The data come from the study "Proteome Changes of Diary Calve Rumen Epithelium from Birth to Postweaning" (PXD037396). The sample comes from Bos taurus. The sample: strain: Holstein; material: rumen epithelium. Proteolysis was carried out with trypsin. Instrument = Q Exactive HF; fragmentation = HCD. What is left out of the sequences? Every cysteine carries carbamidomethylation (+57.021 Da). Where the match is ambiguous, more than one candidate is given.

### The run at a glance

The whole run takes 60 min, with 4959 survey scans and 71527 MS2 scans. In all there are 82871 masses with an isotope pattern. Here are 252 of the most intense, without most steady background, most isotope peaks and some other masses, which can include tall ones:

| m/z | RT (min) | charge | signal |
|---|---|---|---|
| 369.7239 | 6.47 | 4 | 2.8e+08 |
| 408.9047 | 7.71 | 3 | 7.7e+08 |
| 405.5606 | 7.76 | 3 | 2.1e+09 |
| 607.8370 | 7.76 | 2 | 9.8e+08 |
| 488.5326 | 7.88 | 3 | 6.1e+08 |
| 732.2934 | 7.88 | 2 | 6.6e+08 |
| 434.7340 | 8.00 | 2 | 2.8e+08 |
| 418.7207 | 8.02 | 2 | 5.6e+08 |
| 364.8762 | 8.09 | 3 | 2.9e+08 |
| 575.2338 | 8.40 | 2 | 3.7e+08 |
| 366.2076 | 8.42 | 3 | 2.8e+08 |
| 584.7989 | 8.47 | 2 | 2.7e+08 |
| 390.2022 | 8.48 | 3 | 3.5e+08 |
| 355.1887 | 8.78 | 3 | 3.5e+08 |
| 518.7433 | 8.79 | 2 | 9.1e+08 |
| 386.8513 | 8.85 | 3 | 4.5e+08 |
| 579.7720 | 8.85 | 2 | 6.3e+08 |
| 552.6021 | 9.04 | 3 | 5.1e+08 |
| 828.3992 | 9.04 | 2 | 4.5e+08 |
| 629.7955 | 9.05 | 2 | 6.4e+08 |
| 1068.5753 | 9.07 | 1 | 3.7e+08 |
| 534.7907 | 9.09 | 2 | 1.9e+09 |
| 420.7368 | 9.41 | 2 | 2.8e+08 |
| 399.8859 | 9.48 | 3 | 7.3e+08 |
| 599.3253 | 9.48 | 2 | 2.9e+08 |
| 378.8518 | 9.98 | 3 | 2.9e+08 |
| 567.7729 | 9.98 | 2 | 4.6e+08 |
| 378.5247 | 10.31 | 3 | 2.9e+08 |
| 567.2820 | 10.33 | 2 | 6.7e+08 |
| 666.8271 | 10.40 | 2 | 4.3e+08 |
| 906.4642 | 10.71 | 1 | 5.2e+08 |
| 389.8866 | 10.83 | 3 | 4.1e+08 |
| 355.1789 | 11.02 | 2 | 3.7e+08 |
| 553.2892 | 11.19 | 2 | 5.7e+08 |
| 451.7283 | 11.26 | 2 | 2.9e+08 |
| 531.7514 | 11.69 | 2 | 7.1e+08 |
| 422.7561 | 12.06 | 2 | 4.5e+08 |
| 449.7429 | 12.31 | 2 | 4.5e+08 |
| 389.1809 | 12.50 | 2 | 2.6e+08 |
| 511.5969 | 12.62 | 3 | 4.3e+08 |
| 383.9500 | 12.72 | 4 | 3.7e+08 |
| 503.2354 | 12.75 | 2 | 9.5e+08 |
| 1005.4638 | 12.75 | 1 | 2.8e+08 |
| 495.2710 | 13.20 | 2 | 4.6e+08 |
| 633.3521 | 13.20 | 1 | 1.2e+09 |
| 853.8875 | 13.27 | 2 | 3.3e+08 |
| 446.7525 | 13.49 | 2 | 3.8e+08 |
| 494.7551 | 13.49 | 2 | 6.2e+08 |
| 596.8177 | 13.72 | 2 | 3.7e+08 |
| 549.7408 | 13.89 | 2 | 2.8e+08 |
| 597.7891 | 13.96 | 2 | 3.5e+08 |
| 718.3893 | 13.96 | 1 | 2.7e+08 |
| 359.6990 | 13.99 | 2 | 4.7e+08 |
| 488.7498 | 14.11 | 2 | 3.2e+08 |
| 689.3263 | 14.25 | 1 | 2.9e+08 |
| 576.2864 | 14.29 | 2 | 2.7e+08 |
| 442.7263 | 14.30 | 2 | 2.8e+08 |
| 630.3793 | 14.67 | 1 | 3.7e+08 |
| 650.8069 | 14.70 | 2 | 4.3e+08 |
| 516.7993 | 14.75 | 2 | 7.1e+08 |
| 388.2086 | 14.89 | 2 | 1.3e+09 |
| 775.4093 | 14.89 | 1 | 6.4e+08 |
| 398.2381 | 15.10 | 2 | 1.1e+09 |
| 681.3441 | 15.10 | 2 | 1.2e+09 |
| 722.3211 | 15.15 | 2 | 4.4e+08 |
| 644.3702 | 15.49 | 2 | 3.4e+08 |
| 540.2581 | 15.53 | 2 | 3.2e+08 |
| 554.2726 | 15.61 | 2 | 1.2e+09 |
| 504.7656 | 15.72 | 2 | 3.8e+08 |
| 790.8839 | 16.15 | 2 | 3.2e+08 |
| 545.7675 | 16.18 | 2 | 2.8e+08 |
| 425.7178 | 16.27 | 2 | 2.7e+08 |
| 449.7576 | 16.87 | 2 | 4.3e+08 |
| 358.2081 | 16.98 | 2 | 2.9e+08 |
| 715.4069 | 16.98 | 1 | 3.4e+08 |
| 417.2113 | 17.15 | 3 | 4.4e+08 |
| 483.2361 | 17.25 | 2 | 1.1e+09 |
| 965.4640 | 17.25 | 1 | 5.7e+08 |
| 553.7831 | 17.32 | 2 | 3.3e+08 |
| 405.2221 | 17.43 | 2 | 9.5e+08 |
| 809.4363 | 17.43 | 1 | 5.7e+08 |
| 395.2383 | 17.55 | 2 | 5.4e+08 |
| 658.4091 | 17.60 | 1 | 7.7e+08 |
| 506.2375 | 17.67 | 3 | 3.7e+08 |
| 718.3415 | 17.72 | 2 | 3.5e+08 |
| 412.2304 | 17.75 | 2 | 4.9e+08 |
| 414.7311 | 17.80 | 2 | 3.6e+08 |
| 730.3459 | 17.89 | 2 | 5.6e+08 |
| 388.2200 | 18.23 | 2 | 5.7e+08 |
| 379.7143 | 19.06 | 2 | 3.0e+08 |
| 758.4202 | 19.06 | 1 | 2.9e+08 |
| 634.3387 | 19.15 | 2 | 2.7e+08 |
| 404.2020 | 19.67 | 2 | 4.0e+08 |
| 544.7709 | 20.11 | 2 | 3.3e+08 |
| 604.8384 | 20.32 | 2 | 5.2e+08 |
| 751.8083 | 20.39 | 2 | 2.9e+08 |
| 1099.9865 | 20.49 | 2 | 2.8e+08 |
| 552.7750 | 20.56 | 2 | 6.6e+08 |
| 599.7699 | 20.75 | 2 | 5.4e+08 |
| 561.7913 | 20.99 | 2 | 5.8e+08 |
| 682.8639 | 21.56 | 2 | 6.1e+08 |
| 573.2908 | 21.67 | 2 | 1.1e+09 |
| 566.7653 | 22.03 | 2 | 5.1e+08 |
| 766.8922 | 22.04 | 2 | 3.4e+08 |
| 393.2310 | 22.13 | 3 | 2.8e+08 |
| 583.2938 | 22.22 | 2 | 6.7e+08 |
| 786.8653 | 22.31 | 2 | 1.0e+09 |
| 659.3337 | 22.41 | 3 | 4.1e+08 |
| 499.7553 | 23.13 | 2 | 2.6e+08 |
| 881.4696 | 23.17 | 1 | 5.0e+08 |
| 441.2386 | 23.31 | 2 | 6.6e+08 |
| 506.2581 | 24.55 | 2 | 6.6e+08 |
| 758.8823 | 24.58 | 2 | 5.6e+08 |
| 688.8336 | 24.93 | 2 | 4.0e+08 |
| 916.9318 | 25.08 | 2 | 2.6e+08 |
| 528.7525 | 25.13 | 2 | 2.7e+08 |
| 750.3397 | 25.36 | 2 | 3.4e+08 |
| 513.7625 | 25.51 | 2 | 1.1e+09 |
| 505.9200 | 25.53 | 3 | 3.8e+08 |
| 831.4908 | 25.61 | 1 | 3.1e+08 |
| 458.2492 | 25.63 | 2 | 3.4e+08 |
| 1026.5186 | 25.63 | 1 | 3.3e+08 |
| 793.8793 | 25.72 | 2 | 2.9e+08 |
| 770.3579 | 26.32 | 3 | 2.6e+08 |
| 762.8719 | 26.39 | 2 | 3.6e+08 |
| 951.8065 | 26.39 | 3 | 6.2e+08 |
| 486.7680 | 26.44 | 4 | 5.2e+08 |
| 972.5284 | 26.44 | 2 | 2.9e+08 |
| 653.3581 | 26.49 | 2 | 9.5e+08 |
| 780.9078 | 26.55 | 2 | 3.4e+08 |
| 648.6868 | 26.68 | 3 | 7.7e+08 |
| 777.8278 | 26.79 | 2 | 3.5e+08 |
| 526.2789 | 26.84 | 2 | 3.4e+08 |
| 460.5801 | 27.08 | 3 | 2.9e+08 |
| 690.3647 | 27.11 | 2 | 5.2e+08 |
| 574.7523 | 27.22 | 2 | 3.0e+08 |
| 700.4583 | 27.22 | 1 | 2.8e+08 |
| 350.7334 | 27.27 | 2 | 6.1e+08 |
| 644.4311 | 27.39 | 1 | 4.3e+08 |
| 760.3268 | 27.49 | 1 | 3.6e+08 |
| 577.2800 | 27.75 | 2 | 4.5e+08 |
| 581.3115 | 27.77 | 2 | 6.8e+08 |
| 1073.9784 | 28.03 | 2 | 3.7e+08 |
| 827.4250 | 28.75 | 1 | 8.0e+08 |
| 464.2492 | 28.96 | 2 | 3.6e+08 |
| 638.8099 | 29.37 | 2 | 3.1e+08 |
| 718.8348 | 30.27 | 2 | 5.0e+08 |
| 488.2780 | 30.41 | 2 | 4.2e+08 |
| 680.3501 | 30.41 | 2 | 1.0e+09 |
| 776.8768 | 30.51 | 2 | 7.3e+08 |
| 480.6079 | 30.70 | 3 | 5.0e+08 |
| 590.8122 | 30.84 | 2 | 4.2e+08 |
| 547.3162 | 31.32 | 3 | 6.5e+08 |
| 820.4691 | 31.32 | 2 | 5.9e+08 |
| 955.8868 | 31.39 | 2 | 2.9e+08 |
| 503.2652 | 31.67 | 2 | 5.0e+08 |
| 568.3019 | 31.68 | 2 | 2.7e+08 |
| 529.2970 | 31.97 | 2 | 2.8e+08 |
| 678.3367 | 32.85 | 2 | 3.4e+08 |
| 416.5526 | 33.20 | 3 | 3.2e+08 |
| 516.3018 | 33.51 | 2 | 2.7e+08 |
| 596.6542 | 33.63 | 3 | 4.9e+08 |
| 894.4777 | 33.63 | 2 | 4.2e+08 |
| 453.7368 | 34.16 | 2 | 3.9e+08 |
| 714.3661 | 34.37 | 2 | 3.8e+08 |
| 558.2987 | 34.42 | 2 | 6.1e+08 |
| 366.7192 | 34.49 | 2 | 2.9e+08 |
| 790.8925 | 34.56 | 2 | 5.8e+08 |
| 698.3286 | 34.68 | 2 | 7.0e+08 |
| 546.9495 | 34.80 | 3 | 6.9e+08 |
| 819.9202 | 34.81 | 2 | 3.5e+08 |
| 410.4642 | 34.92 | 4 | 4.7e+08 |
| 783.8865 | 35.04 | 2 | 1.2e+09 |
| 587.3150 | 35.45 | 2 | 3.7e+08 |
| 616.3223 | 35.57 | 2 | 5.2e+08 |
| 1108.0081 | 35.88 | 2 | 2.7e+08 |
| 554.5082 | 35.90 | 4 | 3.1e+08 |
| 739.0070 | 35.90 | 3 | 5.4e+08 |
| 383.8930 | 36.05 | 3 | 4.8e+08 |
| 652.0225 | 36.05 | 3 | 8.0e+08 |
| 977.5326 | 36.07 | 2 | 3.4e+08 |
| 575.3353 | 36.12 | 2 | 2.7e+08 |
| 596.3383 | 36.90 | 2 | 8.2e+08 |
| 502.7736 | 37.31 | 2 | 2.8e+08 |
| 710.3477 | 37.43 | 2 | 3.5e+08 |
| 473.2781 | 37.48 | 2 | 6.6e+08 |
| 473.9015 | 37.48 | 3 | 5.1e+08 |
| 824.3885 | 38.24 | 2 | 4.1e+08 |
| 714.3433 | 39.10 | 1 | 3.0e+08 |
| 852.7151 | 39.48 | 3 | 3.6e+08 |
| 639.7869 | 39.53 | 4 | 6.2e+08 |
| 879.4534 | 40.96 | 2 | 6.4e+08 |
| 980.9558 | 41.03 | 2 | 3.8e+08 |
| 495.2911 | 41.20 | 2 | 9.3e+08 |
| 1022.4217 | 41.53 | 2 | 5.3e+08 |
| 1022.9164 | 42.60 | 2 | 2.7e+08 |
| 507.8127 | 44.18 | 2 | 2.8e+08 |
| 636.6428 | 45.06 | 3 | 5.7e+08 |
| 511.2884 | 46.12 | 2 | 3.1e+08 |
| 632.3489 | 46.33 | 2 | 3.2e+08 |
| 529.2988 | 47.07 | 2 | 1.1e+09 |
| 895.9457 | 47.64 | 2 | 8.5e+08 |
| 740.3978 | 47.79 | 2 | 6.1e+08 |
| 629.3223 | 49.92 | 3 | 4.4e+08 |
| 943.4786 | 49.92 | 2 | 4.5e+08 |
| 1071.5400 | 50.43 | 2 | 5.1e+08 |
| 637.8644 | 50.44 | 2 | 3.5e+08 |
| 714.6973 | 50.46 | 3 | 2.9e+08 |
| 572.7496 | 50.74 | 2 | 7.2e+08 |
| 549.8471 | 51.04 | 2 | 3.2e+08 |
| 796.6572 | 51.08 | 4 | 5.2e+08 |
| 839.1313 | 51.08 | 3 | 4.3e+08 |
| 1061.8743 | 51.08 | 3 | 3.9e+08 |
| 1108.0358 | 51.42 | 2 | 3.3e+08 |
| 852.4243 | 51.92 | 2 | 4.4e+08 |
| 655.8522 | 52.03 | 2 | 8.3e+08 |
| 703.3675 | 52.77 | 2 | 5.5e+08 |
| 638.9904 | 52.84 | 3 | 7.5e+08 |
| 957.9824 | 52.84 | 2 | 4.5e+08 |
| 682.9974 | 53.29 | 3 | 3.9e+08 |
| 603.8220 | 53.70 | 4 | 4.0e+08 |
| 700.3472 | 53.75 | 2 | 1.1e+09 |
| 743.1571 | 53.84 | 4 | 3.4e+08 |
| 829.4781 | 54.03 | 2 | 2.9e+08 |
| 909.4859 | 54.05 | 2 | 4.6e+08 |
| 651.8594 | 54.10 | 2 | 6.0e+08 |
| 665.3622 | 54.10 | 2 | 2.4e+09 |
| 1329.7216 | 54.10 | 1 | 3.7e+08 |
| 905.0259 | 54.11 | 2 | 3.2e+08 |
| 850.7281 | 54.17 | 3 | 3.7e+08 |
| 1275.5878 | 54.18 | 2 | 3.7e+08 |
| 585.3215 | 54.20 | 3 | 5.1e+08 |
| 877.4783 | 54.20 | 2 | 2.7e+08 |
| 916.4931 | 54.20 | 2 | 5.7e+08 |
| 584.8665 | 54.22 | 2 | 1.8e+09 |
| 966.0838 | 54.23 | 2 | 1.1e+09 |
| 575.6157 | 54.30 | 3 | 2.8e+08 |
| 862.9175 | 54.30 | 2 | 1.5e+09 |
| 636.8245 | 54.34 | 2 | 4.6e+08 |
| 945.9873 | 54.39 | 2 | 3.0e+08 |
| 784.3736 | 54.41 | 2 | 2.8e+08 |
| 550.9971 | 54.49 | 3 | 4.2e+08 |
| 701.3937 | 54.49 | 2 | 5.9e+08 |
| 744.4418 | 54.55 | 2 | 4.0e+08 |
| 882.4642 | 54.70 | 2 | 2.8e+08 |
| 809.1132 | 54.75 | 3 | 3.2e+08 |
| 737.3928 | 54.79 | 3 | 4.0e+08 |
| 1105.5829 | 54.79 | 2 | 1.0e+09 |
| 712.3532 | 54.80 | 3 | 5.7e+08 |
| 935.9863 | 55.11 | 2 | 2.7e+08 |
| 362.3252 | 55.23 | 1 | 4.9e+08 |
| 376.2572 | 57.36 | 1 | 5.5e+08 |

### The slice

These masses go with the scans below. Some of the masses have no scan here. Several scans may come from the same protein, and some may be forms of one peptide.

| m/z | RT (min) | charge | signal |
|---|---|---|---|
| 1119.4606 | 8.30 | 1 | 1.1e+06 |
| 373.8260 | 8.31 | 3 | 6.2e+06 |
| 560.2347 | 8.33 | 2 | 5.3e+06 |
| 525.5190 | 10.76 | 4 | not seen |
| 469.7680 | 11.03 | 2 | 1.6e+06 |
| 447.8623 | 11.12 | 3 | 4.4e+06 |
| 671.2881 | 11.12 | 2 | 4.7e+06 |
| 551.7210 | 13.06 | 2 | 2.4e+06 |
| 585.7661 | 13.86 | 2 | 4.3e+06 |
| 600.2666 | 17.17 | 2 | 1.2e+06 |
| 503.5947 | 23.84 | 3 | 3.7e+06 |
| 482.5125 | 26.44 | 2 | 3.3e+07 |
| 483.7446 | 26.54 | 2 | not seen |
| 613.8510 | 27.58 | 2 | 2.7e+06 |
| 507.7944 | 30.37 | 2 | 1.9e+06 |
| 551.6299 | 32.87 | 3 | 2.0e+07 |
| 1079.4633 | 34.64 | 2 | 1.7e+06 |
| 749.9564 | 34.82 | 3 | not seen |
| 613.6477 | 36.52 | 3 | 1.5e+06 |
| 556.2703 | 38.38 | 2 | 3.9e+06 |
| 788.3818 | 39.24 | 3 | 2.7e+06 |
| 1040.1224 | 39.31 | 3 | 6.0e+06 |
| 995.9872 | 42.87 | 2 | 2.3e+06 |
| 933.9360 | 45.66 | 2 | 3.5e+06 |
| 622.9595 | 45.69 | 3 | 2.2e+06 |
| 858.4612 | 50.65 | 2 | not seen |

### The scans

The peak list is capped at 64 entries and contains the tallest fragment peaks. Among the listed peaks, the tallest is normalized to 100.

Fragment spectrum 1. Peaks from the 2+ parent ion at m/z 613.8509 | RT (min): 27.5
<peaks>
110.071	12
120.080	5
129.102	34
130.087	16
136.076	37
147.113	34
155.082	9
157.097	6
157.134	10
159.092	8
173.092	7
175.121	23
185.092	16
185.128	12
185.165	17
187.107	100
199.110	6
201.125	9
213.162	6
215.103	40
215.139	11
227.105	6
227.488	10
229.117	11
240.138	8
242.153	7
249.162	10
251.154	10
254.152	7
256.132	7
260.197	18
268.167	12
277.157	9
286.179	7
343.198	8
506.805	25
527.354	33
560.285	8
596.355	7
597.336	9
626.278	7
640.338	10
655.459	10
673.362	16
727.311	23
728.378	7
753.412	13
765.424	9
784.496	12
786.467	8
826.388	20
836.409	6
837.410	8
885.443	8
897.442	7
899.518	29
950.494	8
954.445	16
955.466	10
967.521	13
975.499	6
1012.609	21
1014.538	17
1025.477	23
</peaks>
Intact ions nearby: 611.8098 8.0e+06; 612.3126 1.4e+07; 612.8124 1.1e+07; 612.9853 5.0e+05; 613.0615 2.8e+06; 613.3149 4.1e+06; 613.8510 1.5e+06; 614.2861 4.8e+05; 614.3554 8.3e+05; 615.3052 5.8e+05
Ions assigned:
| m/z | ion |
|---|---|
| 147.11 | y_1 |
| 260.20 | y_2 |
| 527.35 | y_5 |
| 655.46 | y_6 |
| 784.50 | y_7 |
| 899.52 | y_8 |
| 1012.61 | y_9 |
| 506.81 | y_9^2+ |
| 215.10 | b_2 |
| 967.52 | b_9 |
| 129.10 | y_1-H2O |
| 130.09 | y_1-NH3 |
| 950.49 | b_9-NH3 |
| 187.11 | a_2 |
| 268.17 | PAV internal |
Candidate sequences:
1. DVLDEKPAVLK: 99%

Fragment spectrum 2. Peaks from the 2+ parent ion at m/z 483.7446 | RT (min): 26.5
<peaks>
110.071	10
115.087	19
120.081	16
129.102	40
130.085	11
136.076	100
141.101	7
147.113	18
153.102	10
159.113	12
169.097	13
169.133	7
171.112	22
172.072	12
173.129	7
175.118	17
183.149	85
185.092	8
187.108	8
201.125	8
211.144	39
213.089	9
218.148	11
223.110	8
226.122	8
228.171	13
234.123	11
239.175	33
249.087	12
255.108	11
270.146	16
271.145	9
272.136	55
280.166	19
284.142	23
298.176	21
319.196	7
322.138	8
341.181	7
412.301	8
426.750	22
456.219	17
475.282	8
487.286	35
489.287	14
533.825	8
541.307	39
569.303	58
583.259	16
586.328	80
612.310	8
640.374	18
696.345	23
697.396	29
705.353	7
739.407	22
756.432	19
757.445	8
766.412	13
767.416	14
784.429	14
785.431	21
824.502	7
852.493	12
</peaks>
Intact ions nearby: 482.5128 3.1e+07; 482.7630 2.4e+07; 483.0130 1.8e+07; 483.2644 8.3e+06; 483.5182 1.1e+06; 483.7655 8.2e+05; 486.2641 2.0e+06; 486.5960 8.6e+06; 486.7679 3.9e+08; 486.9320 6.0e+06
Ions assigned:
| m/z | ion |
|---|---|
| 175.12 | y_1 |
| 583.26 | y_4 |
| 696.35 | y_5 |
| 172.07 | b_2 |
| 271.15 | b_3 |
| 120.08 | imm. F |
Candidate sequences:
1. NGVLFCTR: 90%

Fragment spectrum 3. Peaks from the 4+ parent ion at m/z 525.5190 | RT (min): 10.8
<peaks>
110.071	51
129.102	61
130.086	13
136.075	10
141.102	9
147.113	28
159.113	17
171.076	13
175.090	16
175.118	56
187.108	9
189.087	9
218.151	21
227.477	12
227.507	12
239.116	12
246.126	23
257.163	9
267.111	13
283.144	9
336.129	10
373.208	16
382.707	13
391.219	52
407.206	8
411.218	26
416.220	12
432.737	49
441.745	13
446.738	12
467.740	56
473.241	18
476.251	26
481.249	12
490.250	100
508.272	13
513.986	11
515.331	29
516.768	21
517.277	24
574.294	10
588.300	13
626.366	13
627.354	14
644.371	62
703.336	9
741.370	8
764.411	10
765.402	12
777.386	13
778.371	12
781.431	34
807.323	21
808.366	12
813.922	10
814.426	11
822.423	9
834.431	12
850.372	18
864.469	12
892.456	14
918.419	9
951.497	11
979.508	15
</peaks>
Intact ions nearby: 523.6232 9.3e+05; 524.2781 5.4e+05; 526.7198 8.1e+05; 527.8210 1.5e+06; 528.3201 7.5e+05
Ions assigned:
| m/z | ion |
|---|---|
| 147.11 | y_1 |
| 218.15 | y_2 |
| 159.11 | y_3^2+ |
| 588.30 | y_10^2+ |
| 765.40 | y_13^2+ |
| 813.92 | y_14^2+ |
| 473.24 | b_4 |
| 703.34 | b_12^2+ |
| 129.10 | y_1-H2O |
| 130.09 | y_1-NH3 |
| 778.37 | b_7-H2O |
| 189.09 | a_2 |
| 110.07 | imm. H |
| 136.08 | imm. Y |
| 814.43 | y_14^2+ M+1 |
Candidate sequences:
1. TDKQPPEKPSHCTIYVAK: 90%

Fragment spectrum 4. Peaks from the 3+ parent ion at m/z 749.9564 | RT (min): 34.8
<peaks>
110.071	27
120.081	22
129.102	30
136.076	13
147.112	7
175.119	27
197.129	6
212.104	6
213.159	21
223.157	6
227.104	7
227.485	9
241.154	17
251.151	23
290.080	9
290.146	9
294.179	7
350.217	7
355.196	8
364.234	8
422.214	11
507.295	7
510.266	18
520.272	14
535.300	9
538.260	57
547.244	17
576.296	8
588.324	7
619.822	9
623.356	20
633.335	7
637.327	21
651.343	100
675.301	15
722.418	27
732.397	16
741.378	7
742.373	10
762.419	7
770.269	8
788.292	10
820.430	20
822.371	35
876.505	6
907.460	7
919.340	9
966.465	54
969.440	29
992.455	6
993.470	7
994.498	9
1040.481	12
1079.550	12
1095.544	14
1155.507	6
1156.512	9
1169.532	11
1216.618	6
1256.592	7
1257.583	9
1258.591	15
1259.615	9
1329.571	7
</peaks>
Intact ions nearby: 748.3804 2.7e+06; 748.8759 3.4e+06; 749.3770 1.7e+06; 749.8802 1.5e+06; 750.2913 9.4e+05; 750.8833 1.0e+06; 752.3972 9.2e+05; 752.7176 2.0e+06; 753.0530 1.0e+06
Ions assigned:
| m/z | ion |
|---|---|
| 175.12 | y_1 |
| 290.15 | y_2 |
| 547.24 | y_4 |
| 675.30 | y_5 |
| 822.37 | y_6 |
| 969.44 | y_7 |
| 1040.48 | y_8 |
| 1169.53 | y_9 |
| 1329.57 | y_10 |
| 788.29 | b_7 |
| 919.34 | b_8 |
| 770.27 | b_7-H2O |
| 110.07 | imm. H |
| 120.08 | imm. F |
Candidate sequences:
1. MHGNTCSMCEAFFQQEDR: 99%

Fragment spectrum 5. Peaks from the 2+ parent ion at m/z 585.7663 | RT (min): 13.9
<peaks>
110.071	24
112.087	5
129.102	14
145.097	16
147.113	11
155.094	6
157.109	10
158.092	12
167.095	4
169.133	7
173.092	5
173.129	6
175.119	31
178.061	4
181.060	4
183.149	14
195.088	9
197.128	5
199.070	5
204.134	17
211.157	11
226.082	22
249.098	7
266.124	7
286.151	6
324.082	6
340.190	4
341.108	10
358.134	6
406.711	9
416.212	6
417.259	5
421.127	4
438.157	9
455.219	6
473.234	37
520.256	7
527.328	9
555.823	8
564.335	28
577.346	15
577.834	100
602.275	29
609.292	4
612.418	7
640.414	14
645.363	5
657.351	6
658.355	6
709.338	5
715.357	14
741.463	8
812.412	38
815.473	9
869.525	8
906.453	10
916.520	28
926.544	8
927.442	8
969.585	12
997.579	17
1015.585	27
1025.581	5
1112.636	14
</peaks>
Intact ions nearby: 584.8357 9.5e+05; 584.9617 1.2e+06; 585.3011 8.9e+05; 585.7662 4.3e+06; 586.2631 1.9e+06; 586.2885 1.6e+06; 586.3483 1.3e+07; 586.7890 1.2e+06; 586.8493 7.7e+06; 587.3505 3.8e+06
Ions assigned:
| m/z | ion |
|---|---|
| 147.11 | y_1 |
| 204.13 | y_2 |
| 416.21 | y_4 |
| 473.23 | y_5 |
| 602.28 | y_6 |
| 715.36 | y_7 |
| 812.41 | y_8 |
| 406.71 | y_8^2+ |
| 927.44 | y_9 |
| 129.10 | y_1-H2O |
| 455.22 | y_5-H2O |
| 226.08 | b_2-H2O |
| 341.11 | b_3-H2O |
| 438.16 | b_4-H2O |
Candidate sequences:
1. ENDPIEGPDGK: 99%
Looks chimeric with: RVTGIITQGAR (2+, m/z 586.35): y_1 175.12, b_5 527.33, b_6 640.41, y_6 645.36, b_7 741.46, y_8 815.47, y_9 916.52, b_9 926.54, b_10 997.58, y_10 1015.59

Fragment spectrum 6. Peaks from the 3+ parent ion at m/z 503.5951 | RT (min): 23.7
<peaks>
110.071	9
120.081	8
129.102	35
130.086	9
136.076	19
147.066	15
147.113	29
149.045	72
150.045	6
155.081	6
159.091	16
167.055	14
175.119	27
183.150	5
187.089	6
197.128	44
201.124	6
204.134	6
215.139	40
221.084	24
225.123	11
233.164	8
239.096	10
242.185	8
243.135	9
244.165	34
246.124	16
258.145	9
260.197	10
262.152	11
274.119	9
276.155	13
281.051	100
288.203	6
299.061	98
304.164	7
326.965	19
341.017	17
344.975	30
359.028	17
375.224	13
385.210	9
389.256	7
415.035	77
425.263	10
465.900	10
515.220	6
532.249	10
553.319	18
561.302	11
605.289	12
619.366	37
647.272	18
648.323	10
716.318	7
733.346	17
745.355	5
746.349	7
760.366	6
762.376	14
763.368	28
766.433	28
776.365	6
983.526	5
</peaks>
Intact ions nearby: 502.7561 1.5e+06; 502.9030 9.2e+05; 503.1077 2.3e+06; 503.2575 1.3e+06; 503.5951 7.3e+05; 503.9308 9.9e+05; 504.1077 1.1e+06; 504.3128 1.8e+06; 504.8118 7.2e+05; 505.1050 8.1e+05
Ions assigned:
| m/z | ion |
|---|---|
| 175.12 | y_1 |
| 288.20 | y_2 |
| 425.26 | y_3 |
| 553.32 | y_4 |
| 983.53 | y_8 |
| 465.90 | y_12^3+ |
| 375.22 | y_6-H2O^2+ |
| 183.15 | a_2 |
| 110.07 | imm. H |
Candidate sequences:
1. IPGEETDTIQHLR: 90%

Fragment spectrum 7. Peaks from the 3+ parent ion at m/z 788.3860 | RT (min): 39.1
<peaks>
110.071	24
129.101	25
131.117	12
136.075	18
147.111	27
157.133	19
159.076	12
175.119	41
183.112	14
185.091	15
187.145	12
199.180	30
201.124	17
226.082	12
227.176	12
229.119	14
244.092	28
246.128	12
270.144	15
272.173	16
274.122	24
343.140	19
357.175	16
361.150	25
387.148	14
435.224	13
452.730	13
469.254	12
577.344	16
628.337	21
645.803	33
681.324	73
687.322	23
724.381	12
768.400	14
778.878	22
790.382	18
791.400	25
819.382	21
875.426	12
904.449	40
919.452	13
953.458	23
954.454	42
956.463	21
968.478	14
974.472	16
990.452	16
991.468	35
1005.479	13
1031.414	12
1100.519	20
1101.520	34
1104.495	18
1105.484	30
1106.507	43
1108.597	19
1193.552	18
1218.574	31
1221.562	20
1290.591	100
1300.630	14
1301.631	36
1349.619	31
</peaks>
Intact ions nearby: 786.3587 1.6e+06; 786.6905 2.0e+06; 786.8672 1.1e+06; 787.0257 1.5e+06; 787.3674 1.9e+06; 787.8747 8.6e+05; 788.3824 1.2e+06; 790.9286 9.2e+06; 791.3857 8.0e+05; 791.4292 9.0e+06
Ions assigned:
| m/z | ion |
|---|---|
| 175.12 | y_1 |
| 577.34 | y_5 |
| 904.45 | y_8 |
| 452.73 | y_8^2+ |
| 991.47 | y_9 |
| 1106.51 | y_10 |
| 1193.55 | y_11 |
| 1290.59 | y_12 |
| 645.80 | y_12^2+ |
| 687.32 | b_7 |
| 974.47 | b_10 |
| 778.88 | b_16^2+ |
| 790.38 | y_7-NH3 |
| 768.40 | b_8-H2O |
| 435.22 | b_9-H2O^2+ |
| 956.46 | b_10-H2O |
| 387.15 | PSDS internal |
Candidate sequences:
1. EDKGTGVVTSVPSDSPDDFAALR: 90%

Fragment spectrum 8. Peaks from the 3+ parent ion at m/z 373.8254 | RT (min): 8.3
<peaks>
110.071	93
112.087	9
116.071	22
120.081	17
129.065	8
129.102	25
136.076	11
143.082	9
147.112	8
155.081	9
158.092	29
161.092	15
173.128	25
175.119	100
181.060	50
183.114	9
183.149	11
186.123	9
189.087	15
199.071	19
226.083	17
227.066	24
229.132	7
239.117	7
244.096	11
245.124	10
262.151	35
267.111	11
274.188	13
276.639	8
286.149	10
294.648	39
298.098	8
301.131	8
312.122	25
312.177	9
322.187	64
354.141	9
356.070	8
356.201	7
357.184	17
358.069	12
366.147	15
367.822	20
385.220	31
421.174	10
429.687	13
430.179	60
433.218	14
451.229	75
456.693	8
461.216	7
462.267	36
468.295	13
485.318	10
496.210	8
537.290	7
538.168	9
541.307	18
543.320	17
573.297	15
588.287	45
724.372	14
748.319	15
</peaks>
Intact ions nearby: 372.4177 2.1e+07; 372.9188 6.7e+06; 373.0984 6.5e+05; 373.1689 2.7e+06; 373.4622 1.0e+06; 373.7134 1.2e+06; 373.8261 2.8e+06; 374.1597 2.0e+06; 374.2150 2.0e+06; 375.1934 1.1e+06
Ions assigned:
| m/z | ion |
|---|---|
| 175.12 | y_1 |
| 322.19 | y_2 |
| 451.23 | y_3 |
| 588.29 | y_4 |
| 294.65 | y_4^2+ |
| 748.32 | y_5 |
| 496.21 | y_7^2+ |
| 244.10 | b_2 |
| 158.09 | y_1-NH3 |
| 433.22 | y_3-H2O |
| 366.15 | y_5-NH3^2+ |
| 429.69 | y_6-H2O^2+ |
| 430.18 | y_6-NH3^2+ |
| 226.08 | b_2-H2O |
| 227.07 | b_2-NH3 |
| 354.14 | b_3-H2O |
| 367.82 | parent-H2O^3+ |
| 267.11 | HE internal |
| 298.10 | CH internal |
| 110.07 | imm. H |
| 112.09 | imm. R-NH3 |
| 120.08 | imm. F |
Candidate sequences:
1. QDQCHEFR: 99%

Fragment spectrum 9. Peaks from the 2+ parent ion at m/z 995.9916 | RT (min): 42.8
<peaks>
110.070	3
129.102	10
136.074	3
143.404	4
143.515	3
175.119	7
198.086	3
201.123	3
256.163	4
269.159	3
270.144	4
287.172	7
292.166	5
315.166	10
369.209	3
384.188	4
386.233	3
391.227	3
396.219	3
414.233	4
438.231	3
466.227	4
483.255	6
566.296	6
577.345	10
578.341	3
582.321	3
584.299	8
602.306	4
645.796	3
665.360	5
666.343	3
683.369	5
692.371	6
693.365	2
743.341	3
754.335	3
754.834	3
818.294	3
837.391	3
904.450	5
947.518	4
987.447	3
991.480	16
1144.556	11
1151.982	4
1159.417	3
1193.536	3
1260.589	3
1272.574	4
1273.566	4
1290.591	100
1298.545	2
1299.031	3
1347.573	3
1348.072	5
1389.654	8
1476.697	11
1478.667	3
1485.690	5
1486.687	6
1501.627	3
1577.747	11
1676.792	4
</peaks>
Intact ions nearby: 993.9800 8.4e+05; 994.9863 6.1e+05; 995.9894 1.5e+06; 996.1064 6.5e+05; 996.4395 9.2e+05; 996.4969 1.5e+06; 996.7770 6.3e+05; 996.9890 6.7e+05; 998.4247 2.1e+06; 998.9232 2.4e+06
Against scan 7, this peptide measures about 372.17 Da lighter. Shared peaks include scan 7's y_1, y_5, y_8, y_9, y_11, y_12 and y_12^2+. Moved by the same mass: scan 7's b_10 to 602.31 (b_7 here).
Ions assigned:
| m/z | ion |
|---|---|
| 175.12 | y_1 |
| 577.35 | y_5 |
| 692.37 | y_6 |
| 904.45 | y_8 |
| 991.48 | y_9 |
| 1193.54 | y_11 |
| 1290.59 | y_12 |
| 645.80 | y_12^2+ |
| 1389.65 | y_13 |
| 1476.70 | y_14 |
| 1577.75 | y_15 |
| 1676.79 | y_16 |
| 315.17 | b_4 |
| 414.23 | b_5 |
| 602.31 | b_7 |
| 1272.57 | y_12-H2O |
| 1273.57 | y_12-NH3 |
| 198.09 | b_3-H2O |
| 396.22 | b_5-H2O |
| 584.30 | b_7-H2O |
| 683.37 | b_8-H2O |
| 287.17 | a_4 |
| 201.12 | VT internal |
| 256.16 | GVV internal |
Candidate sequences:
1. GTGVVTSVPSDSPDDFAALR: 99%

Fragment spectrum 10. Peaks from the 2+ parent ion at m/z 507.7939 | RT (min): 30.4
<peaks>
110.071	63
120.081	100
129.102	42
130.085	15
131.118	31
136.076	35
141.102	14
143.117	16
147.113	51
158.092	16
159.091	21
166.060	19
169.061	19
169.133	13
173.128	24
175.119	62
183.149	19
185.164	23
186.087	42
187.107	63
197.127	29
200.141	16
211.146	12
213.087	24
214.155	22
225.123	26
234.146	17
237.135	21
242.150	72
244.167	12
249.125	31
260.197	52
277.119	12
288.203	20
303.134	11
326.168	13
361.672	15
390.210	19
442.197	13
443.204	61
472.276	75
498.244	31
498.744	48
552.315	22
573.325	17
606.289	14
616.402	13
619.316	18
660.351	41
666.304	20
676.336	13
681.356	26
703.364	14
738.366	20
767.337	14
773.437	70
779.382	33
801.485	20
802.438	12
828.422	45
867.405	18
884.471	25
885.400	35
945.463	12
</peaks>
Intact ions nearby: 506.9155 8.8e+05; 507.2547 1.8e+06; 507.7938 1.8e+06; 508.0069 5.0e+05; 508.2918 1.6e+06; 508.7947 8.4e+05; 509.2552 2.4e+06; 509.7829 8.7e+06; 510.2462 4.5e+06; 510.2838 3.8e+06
Ions assigned:
| m/z | ion |
|---|---|
| 147.11 | y_1 |
| 260.20 | y_2 |
| 472.28 | y_4 |
| 573.33 | y_5 |
| 660.35 | y_6 |
| 773.44 | y_7 |
| 242.15 | b_2 |
| 129.10 | y_1-H2O |
| 130.09 | y_1-NH3 |
| 884.47 | y_8-NH3 |
| 225.12 | b_2-NH3 |
| 738.37 | b_7-NH3 |
| 214.16 | a_2 |
| 326.17 | PDI internal |
Candidate sequences:
1. LQISTPDIK: 99%

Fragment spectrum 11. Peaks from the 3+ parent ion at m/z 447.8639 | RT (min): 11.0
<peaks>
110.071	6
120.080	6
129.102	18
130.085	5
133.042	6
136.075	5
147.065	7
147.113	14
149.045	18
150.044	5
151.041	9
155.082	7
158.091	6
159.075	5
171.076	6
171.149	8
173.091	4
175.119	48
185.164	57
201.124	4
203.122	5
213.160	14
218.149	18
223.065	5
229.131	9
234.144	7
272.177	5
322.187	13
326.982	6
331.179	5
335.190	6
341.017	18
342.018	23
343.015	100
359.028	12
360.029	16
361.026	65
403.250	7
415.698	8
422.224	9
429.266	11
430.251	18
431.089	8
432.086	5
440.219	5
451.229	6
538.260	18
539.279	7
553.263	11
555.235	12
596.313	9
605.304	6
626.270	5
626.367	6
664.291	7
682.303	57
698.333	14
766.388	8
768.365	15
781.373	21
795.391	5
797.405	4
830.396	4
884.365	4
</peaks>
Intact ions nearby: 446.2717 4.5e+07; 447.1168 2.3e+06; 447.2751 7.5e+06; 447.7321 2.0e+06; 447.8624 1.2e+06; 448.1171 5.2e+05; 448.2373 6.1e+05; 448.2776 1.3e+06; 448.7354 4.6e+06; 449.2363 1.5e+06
Ions assigned:
| m/z | ion |
|---|---|
| 175.12 | y_1 |
| 322.19 | y_2 |
| 451.23 | y_3 |
| 538.26 | y_4 |
| 158.09 | y_1-NH3 |
| 555.24 | b_5-H2O |
| 173.09 | a_2 |
| 120.08 | imm. F |
| 133.04 | imm. C(cam) |
Candidate sequences:
1. EAEKDACSEFR: 90%
Looks chimeric with: IVEMSTSK (2+, m/z 447.73): y_1 147.11, b_2 213.16, y_2 234.14, y_3 335.19, y_4 422.22, y_5 553.26, y_6 682.30, y_7 781.37

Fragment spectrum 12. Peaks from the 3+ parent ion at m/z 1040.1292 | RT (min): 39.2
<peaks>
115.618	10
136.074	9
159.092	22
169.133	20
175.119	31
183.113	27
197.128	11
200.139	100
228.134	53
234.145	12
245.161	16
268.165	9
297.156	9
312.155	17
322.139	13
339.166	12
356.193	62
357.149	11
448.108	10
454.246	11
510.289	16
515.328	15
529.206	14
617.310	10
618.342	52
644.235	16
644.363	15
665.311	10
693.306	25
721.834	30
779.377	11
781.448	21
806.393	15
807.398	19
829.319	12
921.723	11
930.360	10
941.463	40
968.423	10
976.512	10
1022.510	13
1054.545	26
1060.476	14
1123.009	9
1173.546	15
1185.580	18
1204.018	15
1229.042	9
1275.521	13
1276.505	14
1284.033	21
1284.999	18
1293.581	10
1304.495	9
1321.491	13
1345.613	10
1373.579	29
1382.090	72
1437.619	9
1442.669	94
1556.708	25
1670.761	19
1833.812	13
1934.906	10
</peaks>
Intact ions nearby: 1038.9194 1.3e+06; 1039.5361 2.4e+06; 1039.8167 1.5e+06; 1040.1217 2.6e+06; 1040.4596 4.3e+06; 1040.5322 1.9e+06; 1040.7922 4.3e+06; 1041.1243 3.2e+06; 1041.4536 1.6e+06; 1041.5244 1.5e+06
Ions assigned:
| m/z | ion |
|---|---|
| 175.12 | y_1 |
| 515.33 | y_4 |
| 644.36 | y_5 |
| 941.46 | y_7 |
| 1054.55 | y_8 |
| 1185.58 | y_9 |
| 1345.61 | y_10 |
| 1442.67 | y_11 |
| 721.83 | y_11^2+ |
| 1556.71 | y_12 |
| 1670.76 | y_13 |
| 1833.81 | y_14 |
| 1060.48 | y_17^2+ |
| 1204.02 | y_20^2+ |
| 1284.03 | y_21^2+ |
| 1382.09 | y_23^2+ |
| 921.72 | y_23^3+ |
| 228.13 | b_2 |
| 356.19 | b_3 |
| 1275.52 | y_21-NH3^2+ |
| 1373.58 | y_23-NH3^2+ |
| 1437.62 | y_24-NH3^2+ |
| 339.17 | b_3-NH3 |
| 200.14 | a_2 |
| 169.13 | PV-CO internal |
| 197.13 | PV internal |
| 529.21 | PVCGD internal |
| 644.24 | PVCGDD internal |
| 136.07 | imm. Y |
Candidate sequences:
1. NLQPVCGDDGQTYNNPCMLCHENLIR: 99%

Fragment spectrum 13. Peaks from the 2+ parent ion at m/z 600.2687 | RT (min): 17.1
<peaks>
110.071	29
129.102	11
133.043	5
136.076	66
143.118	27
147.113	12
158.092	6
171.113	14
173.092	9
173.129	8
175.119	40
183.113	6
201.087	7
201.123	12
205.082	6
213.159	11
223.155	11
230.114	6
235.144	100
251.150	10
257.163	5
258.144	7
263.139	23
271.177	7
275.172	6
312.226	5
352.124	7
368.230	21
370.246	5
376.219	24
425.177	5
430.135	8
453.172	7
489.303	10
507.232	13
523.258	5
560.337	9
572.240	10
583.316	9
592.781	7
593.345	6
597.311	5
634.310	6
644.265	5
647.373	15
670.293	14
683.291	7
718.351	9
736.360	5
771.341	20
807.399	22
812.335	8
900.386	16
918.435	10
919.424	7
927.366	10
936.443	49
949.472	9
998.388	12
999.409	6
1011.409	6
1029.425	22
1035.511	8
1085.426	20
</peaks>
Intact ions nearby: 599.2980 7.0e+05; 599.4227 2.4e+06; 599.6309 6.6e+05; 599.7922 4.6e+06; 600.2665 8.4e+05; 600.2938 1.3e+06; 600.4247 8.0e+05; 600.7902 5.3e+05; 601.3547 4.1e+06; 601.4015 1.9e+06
Ions assigned:
| m/z | ion |
|---|---|
| 175.12 | y_1 |
| 523.26 | y_4 |
| 683.29 | y_5 |
| 812.34 | y_6 |
| 927.37 | y_7 |
| 998.39 | y_8 |
| 1085.43 | y_9 |
| 201.12 | b_2 |
| 158.09 | y_1-NH3 |
| 183.11 | b_2-H2O |
| 173.13 | a_2 |
| 133.04 | imm. C(cam) |
Candidate sequences:
1. ISADECSNFR via the M+1 peak: 90%

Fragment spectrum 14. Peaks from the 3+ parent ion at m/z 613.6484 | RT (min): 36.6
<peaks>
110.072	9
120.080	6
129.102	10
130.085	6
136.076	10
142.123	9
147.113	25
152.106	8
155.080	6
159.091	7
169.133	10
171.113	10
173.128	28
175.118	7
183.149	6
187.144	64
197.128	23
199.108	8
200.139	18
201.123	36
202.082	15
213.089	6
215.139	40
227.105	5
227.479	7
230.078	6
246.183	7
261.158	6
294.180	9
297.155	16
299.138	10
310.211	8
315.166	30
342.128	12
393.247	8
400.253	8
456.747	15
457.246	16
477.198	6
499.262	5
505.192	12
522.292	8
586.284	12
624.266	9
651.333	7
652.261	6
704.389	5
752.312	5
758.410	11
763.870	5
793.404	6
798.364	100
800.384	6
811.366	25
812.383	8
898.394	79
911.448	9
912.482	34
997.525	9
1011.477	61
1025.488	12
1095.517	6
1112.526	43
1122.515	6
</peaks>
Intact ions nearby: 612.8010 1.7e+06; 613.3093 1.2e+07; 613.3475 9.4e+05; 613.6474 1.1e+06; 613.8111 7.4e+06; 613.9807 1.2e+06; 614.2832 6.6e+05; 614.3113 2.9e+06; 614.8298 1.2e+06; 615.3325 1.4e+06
Ions assigned:
| m/z | ion |
|---|---|
| 147.11 | y_1 |
| 261.16 | y_2 |
| 763.87 | y_13^2+ |
| 199.11 | b_2 |
| 129.10 | y_1-H2O |
| 130.09 | y_1-NH3 |
| 294.18 | b_3-H2O |
| 171.11 | a_2 |
| 110.07 | imm. H |
| 120.08 | imm. F |
Candidate sequences:
1. TPISEHAVFHVDLMNK via the M+1 peak: 35%

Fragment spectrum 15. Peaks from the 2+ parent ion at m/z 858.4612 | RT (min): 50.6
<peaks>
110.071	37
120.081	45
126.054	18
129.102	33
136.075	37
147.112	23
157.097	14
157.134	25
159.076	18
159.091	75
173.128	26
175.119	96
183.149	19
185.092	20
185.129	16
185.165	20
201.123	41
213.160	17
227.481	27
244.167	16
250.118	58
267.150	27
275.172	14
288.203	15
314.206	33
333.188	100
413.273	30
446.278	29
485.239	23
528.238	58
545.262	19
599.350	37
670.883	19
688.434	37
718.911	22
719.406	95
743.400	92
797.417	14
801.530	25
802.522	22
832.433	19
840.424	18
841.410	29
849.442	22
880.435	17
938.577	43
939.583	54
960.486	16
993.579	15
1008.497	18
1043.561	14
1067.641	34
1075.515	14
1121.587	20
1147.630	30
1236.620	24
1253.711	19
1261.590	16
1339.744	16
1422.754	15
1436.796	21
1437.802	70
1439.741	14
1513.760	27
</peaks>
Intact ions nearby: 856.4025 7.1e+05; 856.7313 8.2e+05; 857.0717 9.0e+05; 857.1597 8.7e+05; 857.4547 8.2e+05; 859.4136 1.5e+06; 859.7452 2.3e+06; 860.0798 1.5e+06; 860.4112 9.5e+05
Ions assigned:
| m/z | ion |
|---|---|
| 175.12 | y_1 |
| 288.20 | y_2 |
| 688.43 | y_6 |
| 801.53 | y_7 |
| 938.58 | y_8 |
| 1339.74 | y_11 |
| 1436.80 | y_12 |
| 718.91 | y_12^2+ |
| 250.12 | a_2 |
| 413.27 | LSVL internal |
| 110.07 | imm. H |
| 136.08 | imm. Y |
| 159.09 | imm. W |
| 719.41 | y_12^2+ M+1 |
| 939.58 | y_8 M+1 |
| 1437.80 | y_12 M+1 |
Candidate sequences:
1. NYPSWQHITLSVLR via the M+2 peak: 98%

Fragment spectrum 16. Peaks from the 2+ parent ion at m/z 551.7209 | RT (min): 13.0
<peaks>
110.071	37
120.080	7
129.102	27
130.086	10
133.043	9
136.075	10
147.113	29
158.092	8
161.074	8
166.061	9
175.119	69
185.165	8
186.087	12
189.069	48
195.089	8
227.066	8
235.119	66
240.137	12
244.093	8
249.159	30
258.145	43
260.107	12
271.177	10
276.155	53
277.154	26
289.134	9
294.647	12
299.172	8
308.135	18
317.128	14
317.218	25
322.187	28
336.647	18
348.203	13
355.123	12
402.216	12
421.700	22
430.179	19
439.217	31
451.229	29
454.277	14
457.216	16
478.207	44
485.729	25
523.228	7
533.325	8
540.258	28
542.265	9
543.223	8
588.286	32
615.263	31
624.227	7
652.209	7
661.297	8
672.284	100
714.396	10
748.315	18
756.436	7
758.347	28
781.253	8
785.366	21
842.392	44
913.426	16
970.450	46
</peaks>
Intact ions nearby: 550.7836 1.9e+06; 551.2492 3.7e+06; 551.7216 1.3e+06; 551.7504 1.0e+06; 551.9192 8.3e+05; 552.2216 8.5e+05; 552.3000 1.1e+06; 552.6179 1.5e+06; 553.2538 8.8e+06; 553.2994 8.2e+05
Relative to scan 8, this peptide measures about 17.03 Da lighter. Shared peaks include that scan's y_1, y_2, y_3, y_4, y_4^2+ and y_5. Moved by the same mass: that scan's b_2 to 227.07.
Ions assigned:
| m/z | ion |
|---|---|
| 175.12 | y_1 |
| 322.19 | y_2 |
| 451.23 | y_3 |
| 588.29 | y_4 |
| 294.65 | y_4^2+ |
| 748.32 | y_5 |
| 227.07 | b_2 |
| 355.12 | b_3 |
| 652.21 | b_5 |
| 781.25 | b_6 |
| 158.09 | y_1-NH3 |
| 430.18 | y_6-NH3^2+ |
| 110.07 | imm. H |
| 120.08 | imm. F |
| 133.04 | imm. C(cam) |
Candidate sequences:
1. [Gln->pyro-Glu]-QDQCHEFR: 99%

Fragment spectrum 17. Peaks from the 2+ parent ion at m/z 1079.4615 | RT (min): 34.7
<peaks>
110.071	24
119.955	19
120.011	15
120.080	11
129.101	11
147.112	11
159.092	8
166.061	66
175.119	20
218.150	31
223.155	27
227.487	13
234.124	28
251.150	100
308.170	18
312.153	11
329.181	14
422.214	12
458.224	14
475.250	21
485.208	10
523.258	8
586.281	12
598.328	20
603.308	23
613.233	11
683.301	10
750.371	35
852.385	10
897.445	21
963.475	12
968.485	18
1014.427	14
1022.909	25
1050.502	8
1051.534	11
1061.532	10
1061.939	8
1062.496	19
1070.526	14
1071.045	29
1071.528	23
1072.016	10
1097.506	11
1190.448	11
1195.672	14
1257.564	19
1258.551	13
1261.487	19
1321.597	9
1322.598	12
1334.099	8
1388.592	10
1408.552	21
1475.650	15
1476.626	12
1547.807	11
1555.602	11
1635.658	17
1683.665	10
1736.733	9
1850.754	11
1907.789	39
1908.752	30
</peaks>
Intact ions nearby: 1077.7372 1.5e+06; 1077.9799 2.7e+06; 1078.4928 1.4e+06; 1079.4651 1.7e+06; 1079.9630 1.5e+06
Ions assigned:
| m/z | ion |
|---|---|
| 147.11 | y_1 |
| 218.15 | y_2 |
| 475.25 | y_4 |
| 603.31 | y_5 |
| 750.37 | y_6 |
| 897.45 | y_7 |
| 968.49 | y_8 |
| 1097.51 | y_9 |
| 1257.56 | y_10 |
| 1388.59 | y_11 |
| 1475.65 | y_12 |
| 1635.66 | y_13 |
| 1736.73 | y_14 |
| 1850.75 | y_15 |
| 1907.79 | y_16 |
| 1022.91 | y_17^2+ |
| 251.15 | b_2 |
| 308.17 | b_3 |
| 422.21 | b_4 |
| 523.26 | b_5 |
| 683.30 | b_6 |
| 1190.45 | b_10 |
| 1261.49 | b_11 |
| 1408.55 | b_12 |
| 1555.60 | b_13 |
| 1683.67 | b_14 |
| 129.10 | y_1-H2O |
| 329.18 | y_3-H2O |
| 458.22 | y_4-NH3 |
| 586.28 | y_5-NH3 |
| 223.16 | a_2 |
| 110.07 | imm. H |
| 120.08 | imm. F |
Candidate sequences:
1. IHGNTCSMCEAFFQQEAK: 99%

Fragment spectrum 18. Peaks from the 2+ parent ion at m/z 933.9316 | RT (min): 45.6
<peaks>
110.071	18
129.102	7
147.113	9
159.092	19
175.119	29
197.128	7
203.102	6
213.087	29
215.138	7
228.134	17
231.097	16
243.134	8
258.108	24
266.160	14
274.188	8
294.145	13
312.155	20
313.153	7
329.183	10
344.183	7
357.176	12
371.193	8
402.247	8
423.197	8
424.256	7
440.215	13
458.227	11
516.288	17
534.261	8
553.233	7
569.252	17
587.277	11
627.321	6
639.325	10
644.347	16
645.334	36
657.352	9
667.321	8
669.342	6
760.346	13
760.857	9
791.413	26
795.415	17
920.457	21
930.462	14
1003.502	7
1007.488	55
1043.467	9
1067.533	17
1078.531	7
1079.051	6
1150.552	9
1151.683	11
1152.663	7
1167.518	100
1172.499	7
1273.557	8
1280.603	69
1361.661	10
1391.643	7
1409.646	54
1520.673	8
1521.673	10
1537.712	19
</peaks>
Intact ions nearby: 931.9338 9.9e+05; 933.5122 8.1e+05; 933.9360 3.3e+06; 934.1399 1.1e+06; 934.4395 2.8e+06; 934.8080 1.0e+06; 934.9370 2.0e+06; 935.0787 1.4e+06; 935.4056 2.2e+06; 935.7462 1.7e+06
Ions assigned:
| m/z | ion |
|---|---|
| 175.12 | y_1 |
| 274.19 | y_2 |
| 402.25 | y_3 |
| 516.29 | y_4 |
| 644.35 | y_5 |
| 791.41 | y_6 |
| 920.46 | y_7 |
| 1007.49 | y_8 |
| 1167.52 | y_9 |
| 1280.60 | y_10 |
| 1409.65 | y_11 |
| 1537.71 | y_12 |
| 231.10 | b_2 |
| 458.23 | b_4 |
| 627.32 | y_5-NH3 |
| 1391.64 | y_11-H2O |
| 1520.67 | y_12-NH3 |
| 760.35 | y_12-H2O^2+ |
| 213.09 | b_2-H2O |
| 312.16 | b_3-H2O |
| 440.22 | b_4-H2O |
| 569.25 | b_5-H2O |
| 203.10 | a_2 |
| 215.14 | EL-CO internal |
| 228.13 | VQ internal |
| 243.13 | EL internal |
| 258.11 | QE internal |
| 329.18 | TVQ internal |
| 357.18 | VQE internal |
| 371.19 | QEL internal |
| 1521.67 | y_12-NH3 M+1 |
Candidate sequences:
1. ETVQELCSEFQNQVR: 99%

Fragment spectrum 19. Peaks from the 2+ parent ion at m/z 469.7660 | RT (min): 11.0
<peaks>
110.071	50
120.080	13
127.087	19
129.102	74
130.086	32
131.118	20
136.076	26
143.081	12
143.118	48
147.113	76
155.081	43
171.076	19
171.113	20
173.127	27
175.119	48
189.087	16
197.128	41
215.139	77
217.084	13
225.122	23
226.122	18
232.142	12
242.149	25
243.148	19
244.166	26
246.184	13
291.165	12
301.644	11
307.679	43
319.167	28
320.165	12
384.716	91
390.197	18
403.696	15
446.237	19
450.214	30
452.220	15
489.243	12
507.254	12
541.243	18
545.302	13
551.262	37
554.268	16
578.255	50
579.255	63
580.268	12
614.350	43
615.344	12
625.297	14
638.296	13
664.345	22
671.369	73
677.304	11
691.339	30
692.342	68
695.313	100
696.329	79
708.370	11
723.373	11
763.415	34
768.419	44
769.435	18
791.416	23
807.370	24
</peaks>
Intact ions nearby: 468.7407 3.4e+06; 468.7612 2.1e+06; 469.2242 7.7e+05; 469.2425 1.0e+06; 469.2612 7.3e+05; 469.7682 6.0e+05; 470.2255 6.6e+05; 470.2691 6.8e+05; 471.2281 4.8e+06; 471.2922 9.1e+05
Ions assigned:
| m/z | ion |
|---|---|
| 147.11 | y_1 |
| 244.17 | y_2 |
| 614.35 | y_6 |
| 307.68 | y_6^2+ |
| 671.37 | y_7 |
| 768.42 | y_8 |
| 384.72 | y_8^2+ |
| 171.11 | b_2 |
| 129.10 | y_1-H2O |
| 130.09 | y_1-NH3 |
| 143.12 | a_2 |
Candidate sequences:
1. AVPGPATTPK: 99%

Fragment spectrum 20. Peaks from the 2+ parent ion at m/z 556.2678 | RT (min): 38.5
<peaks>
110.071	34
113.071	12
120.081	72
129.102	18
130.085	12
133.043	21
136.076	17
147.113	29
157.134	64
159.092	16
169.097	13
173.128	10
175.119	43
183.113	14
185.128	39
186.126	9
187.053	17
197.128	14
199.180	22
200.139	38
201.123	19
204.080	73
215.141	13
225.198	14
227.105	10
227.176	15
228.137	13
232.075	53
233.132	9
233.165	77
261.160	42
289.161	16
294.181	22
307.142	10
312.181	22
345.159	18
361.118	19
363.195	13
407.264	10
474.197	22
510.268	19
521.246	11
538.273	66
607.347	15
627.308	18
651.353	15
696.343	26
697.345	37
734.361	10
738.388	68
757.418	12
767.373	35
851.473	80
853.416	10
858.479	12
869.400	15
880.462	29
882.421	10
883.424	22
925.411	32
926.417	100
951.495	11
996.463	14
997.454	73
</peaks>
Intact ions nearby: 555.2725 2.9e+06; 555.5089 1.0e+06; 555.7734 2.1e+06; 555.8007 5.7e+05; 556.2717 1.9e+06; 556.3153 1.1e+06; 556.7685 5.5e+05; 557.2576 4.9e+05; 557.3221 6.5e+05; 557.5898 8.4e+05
Ions assigned:
| m/z | ion |
|---|---|
| 147.11 | y_1 |
| 294.18 | y_2 |
| 407.26 | y_3 |
| 607.35 | y_5 |
| 767.37 | y_6 |
| 880.46 | y_7 |
| 951.50 | y_8 |
| 232.08 | b_2 |
| 345.16 | b_3 |
| 129.10 | y_1-H2O |
| 130.09 | y_1-NH3 |
| 133.04 | a_1 |
| 204.08 | a_2 |
| 361.12 | CAE internal |
| 474.20 | LCAE internal |
| 120.08 | imm. F |
Candidate sequences:
1. CALCAEIFK: 99%
Looks chimeric with: LAGGDWFTSR (2+, m/z 555.27): y_1 175.12, b_2 185.13, y_3 363.20, y_4 510.27, y_5 696.34, y_8 925.41

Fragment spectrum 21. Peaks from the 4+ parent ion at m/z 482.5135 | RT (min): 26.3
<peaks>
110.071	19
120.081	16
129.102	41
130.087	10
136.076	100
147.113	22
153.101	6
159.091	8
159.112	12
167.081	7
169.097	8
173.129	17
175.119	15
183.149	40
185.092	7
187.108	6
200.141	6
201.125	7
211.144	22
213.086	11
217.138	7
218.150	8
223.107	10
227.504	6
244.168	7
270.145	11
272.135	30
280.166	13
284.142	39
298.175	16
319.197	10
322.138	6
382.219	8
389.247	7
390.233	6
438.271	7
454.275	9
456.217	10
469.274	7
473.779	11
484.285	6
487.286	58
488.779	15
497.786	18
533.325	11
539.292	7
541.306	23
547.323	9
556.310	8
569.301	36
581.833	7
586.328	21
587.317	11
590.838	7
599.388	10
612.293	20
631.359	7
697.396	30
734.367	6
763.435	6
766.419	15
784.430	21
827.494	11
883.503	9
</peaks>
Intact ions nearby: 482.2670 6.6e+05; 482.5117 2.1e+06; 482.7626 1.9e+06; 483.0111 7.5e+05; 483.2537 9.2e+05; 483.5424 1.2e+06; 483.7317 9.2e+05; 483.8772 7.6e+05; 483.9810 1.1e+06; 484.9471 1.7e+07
Ions assigned: none
Candidate sequences: no confident match

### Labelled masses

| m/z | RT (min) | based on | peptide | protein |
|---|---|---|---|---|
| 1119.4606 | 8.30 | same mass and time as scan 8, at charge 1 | QDQCHEFR | SPINK5 |
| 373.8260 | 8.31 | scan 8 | QDQCHEFR | SPINK5 |
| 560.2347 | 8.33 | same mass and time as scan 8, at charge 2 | QDQCHEFR | SPINK5 |
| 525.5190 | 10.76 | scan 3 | TDKQPPEKPSHCTIYVAK | LARS1 |
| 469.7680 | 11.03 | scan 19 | AVPGPATTPK | C23H6orf132 |
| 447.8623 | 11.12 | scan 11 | EAEKDACSEFR | SPINK5 |
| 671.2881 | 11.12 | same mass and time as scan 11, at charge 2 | EAEKDACSEFR | SPINK5 |
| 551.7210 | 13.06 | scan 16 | [Gln->pyro-Glu]-QDQCHEFR | SPINK5 |
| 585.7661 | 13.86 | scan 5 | ENDPIEGPDGK | SPINK5 |
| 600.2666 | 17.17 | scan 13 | ISADECSNFR via the M+1 peak | SPINK5 |
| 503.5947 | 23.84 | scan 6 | IPGEETDTIQHLR | CPT1A |
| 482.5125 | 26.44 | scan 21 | unknown | - |
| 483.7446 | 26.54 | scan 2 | NGVLFCTR | SPINK5 |
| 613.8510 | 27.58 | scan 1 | DVLDEKPAVLK | NDUFV3 |
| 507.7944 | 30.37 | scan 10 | LQISTPDIK | IRF6 |
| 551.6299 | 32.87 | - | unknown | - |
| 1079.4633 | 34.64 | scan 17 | IHGNTCSMCEAFFQQEAK | SPINK5 |
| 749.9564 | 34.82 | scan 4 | MHGNTCSMCEAFFQQEDR | SPINK5 |
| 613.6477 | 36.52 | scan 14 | TPISEHAVFHVDLMNK via the M+1 peak (only a guess) | LARS1, if the peptide is right |
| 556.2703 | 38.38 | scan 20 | CALCAEIFK | SPINK5 |
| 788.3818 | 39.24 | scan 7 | EDKGTGVVTSVPSDSPDDFAALR | LARS1 |
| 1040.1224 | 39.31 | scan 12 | NLQPVCGDDGQTYNNPCMLCHENLIR | SPINK5 |
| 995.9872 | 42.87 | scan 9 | GTGVVTSVPSDSPDDFAALR | LARS1 |
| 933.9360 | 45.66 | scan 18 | ETVQELCSEFQNQVR | SPINK5 |
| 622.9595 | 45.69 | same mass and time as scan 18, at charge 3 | ETVQELCSEFQNQVR | SPINK5 |
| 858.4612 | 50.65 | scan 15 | NYPSWQHITLSVLR via the M+2 peak | LARS1 |

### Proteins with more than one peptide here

- Scans 2, 4, 5, 8, 11, 12, 13, 16, 17, 18 and 20: 10 peptides of SPINK5 protein (SPINK5, A6QQG1). These scans cover residues 195-203, 241-248, 400-417, 497-511, 591-619, 632-642, 846-853, 941-950 and 1040-1065 of its 1091 residues.
- Scans 3, 7, 9 and 15: 4 peptides of Leucine--tRNA ligase, cytoplasmic (LARS1, A0A3S5ZPT9). These scans cover residues 382-404 and 925-956 of its 1176 residues. Scan 14 may belong here too.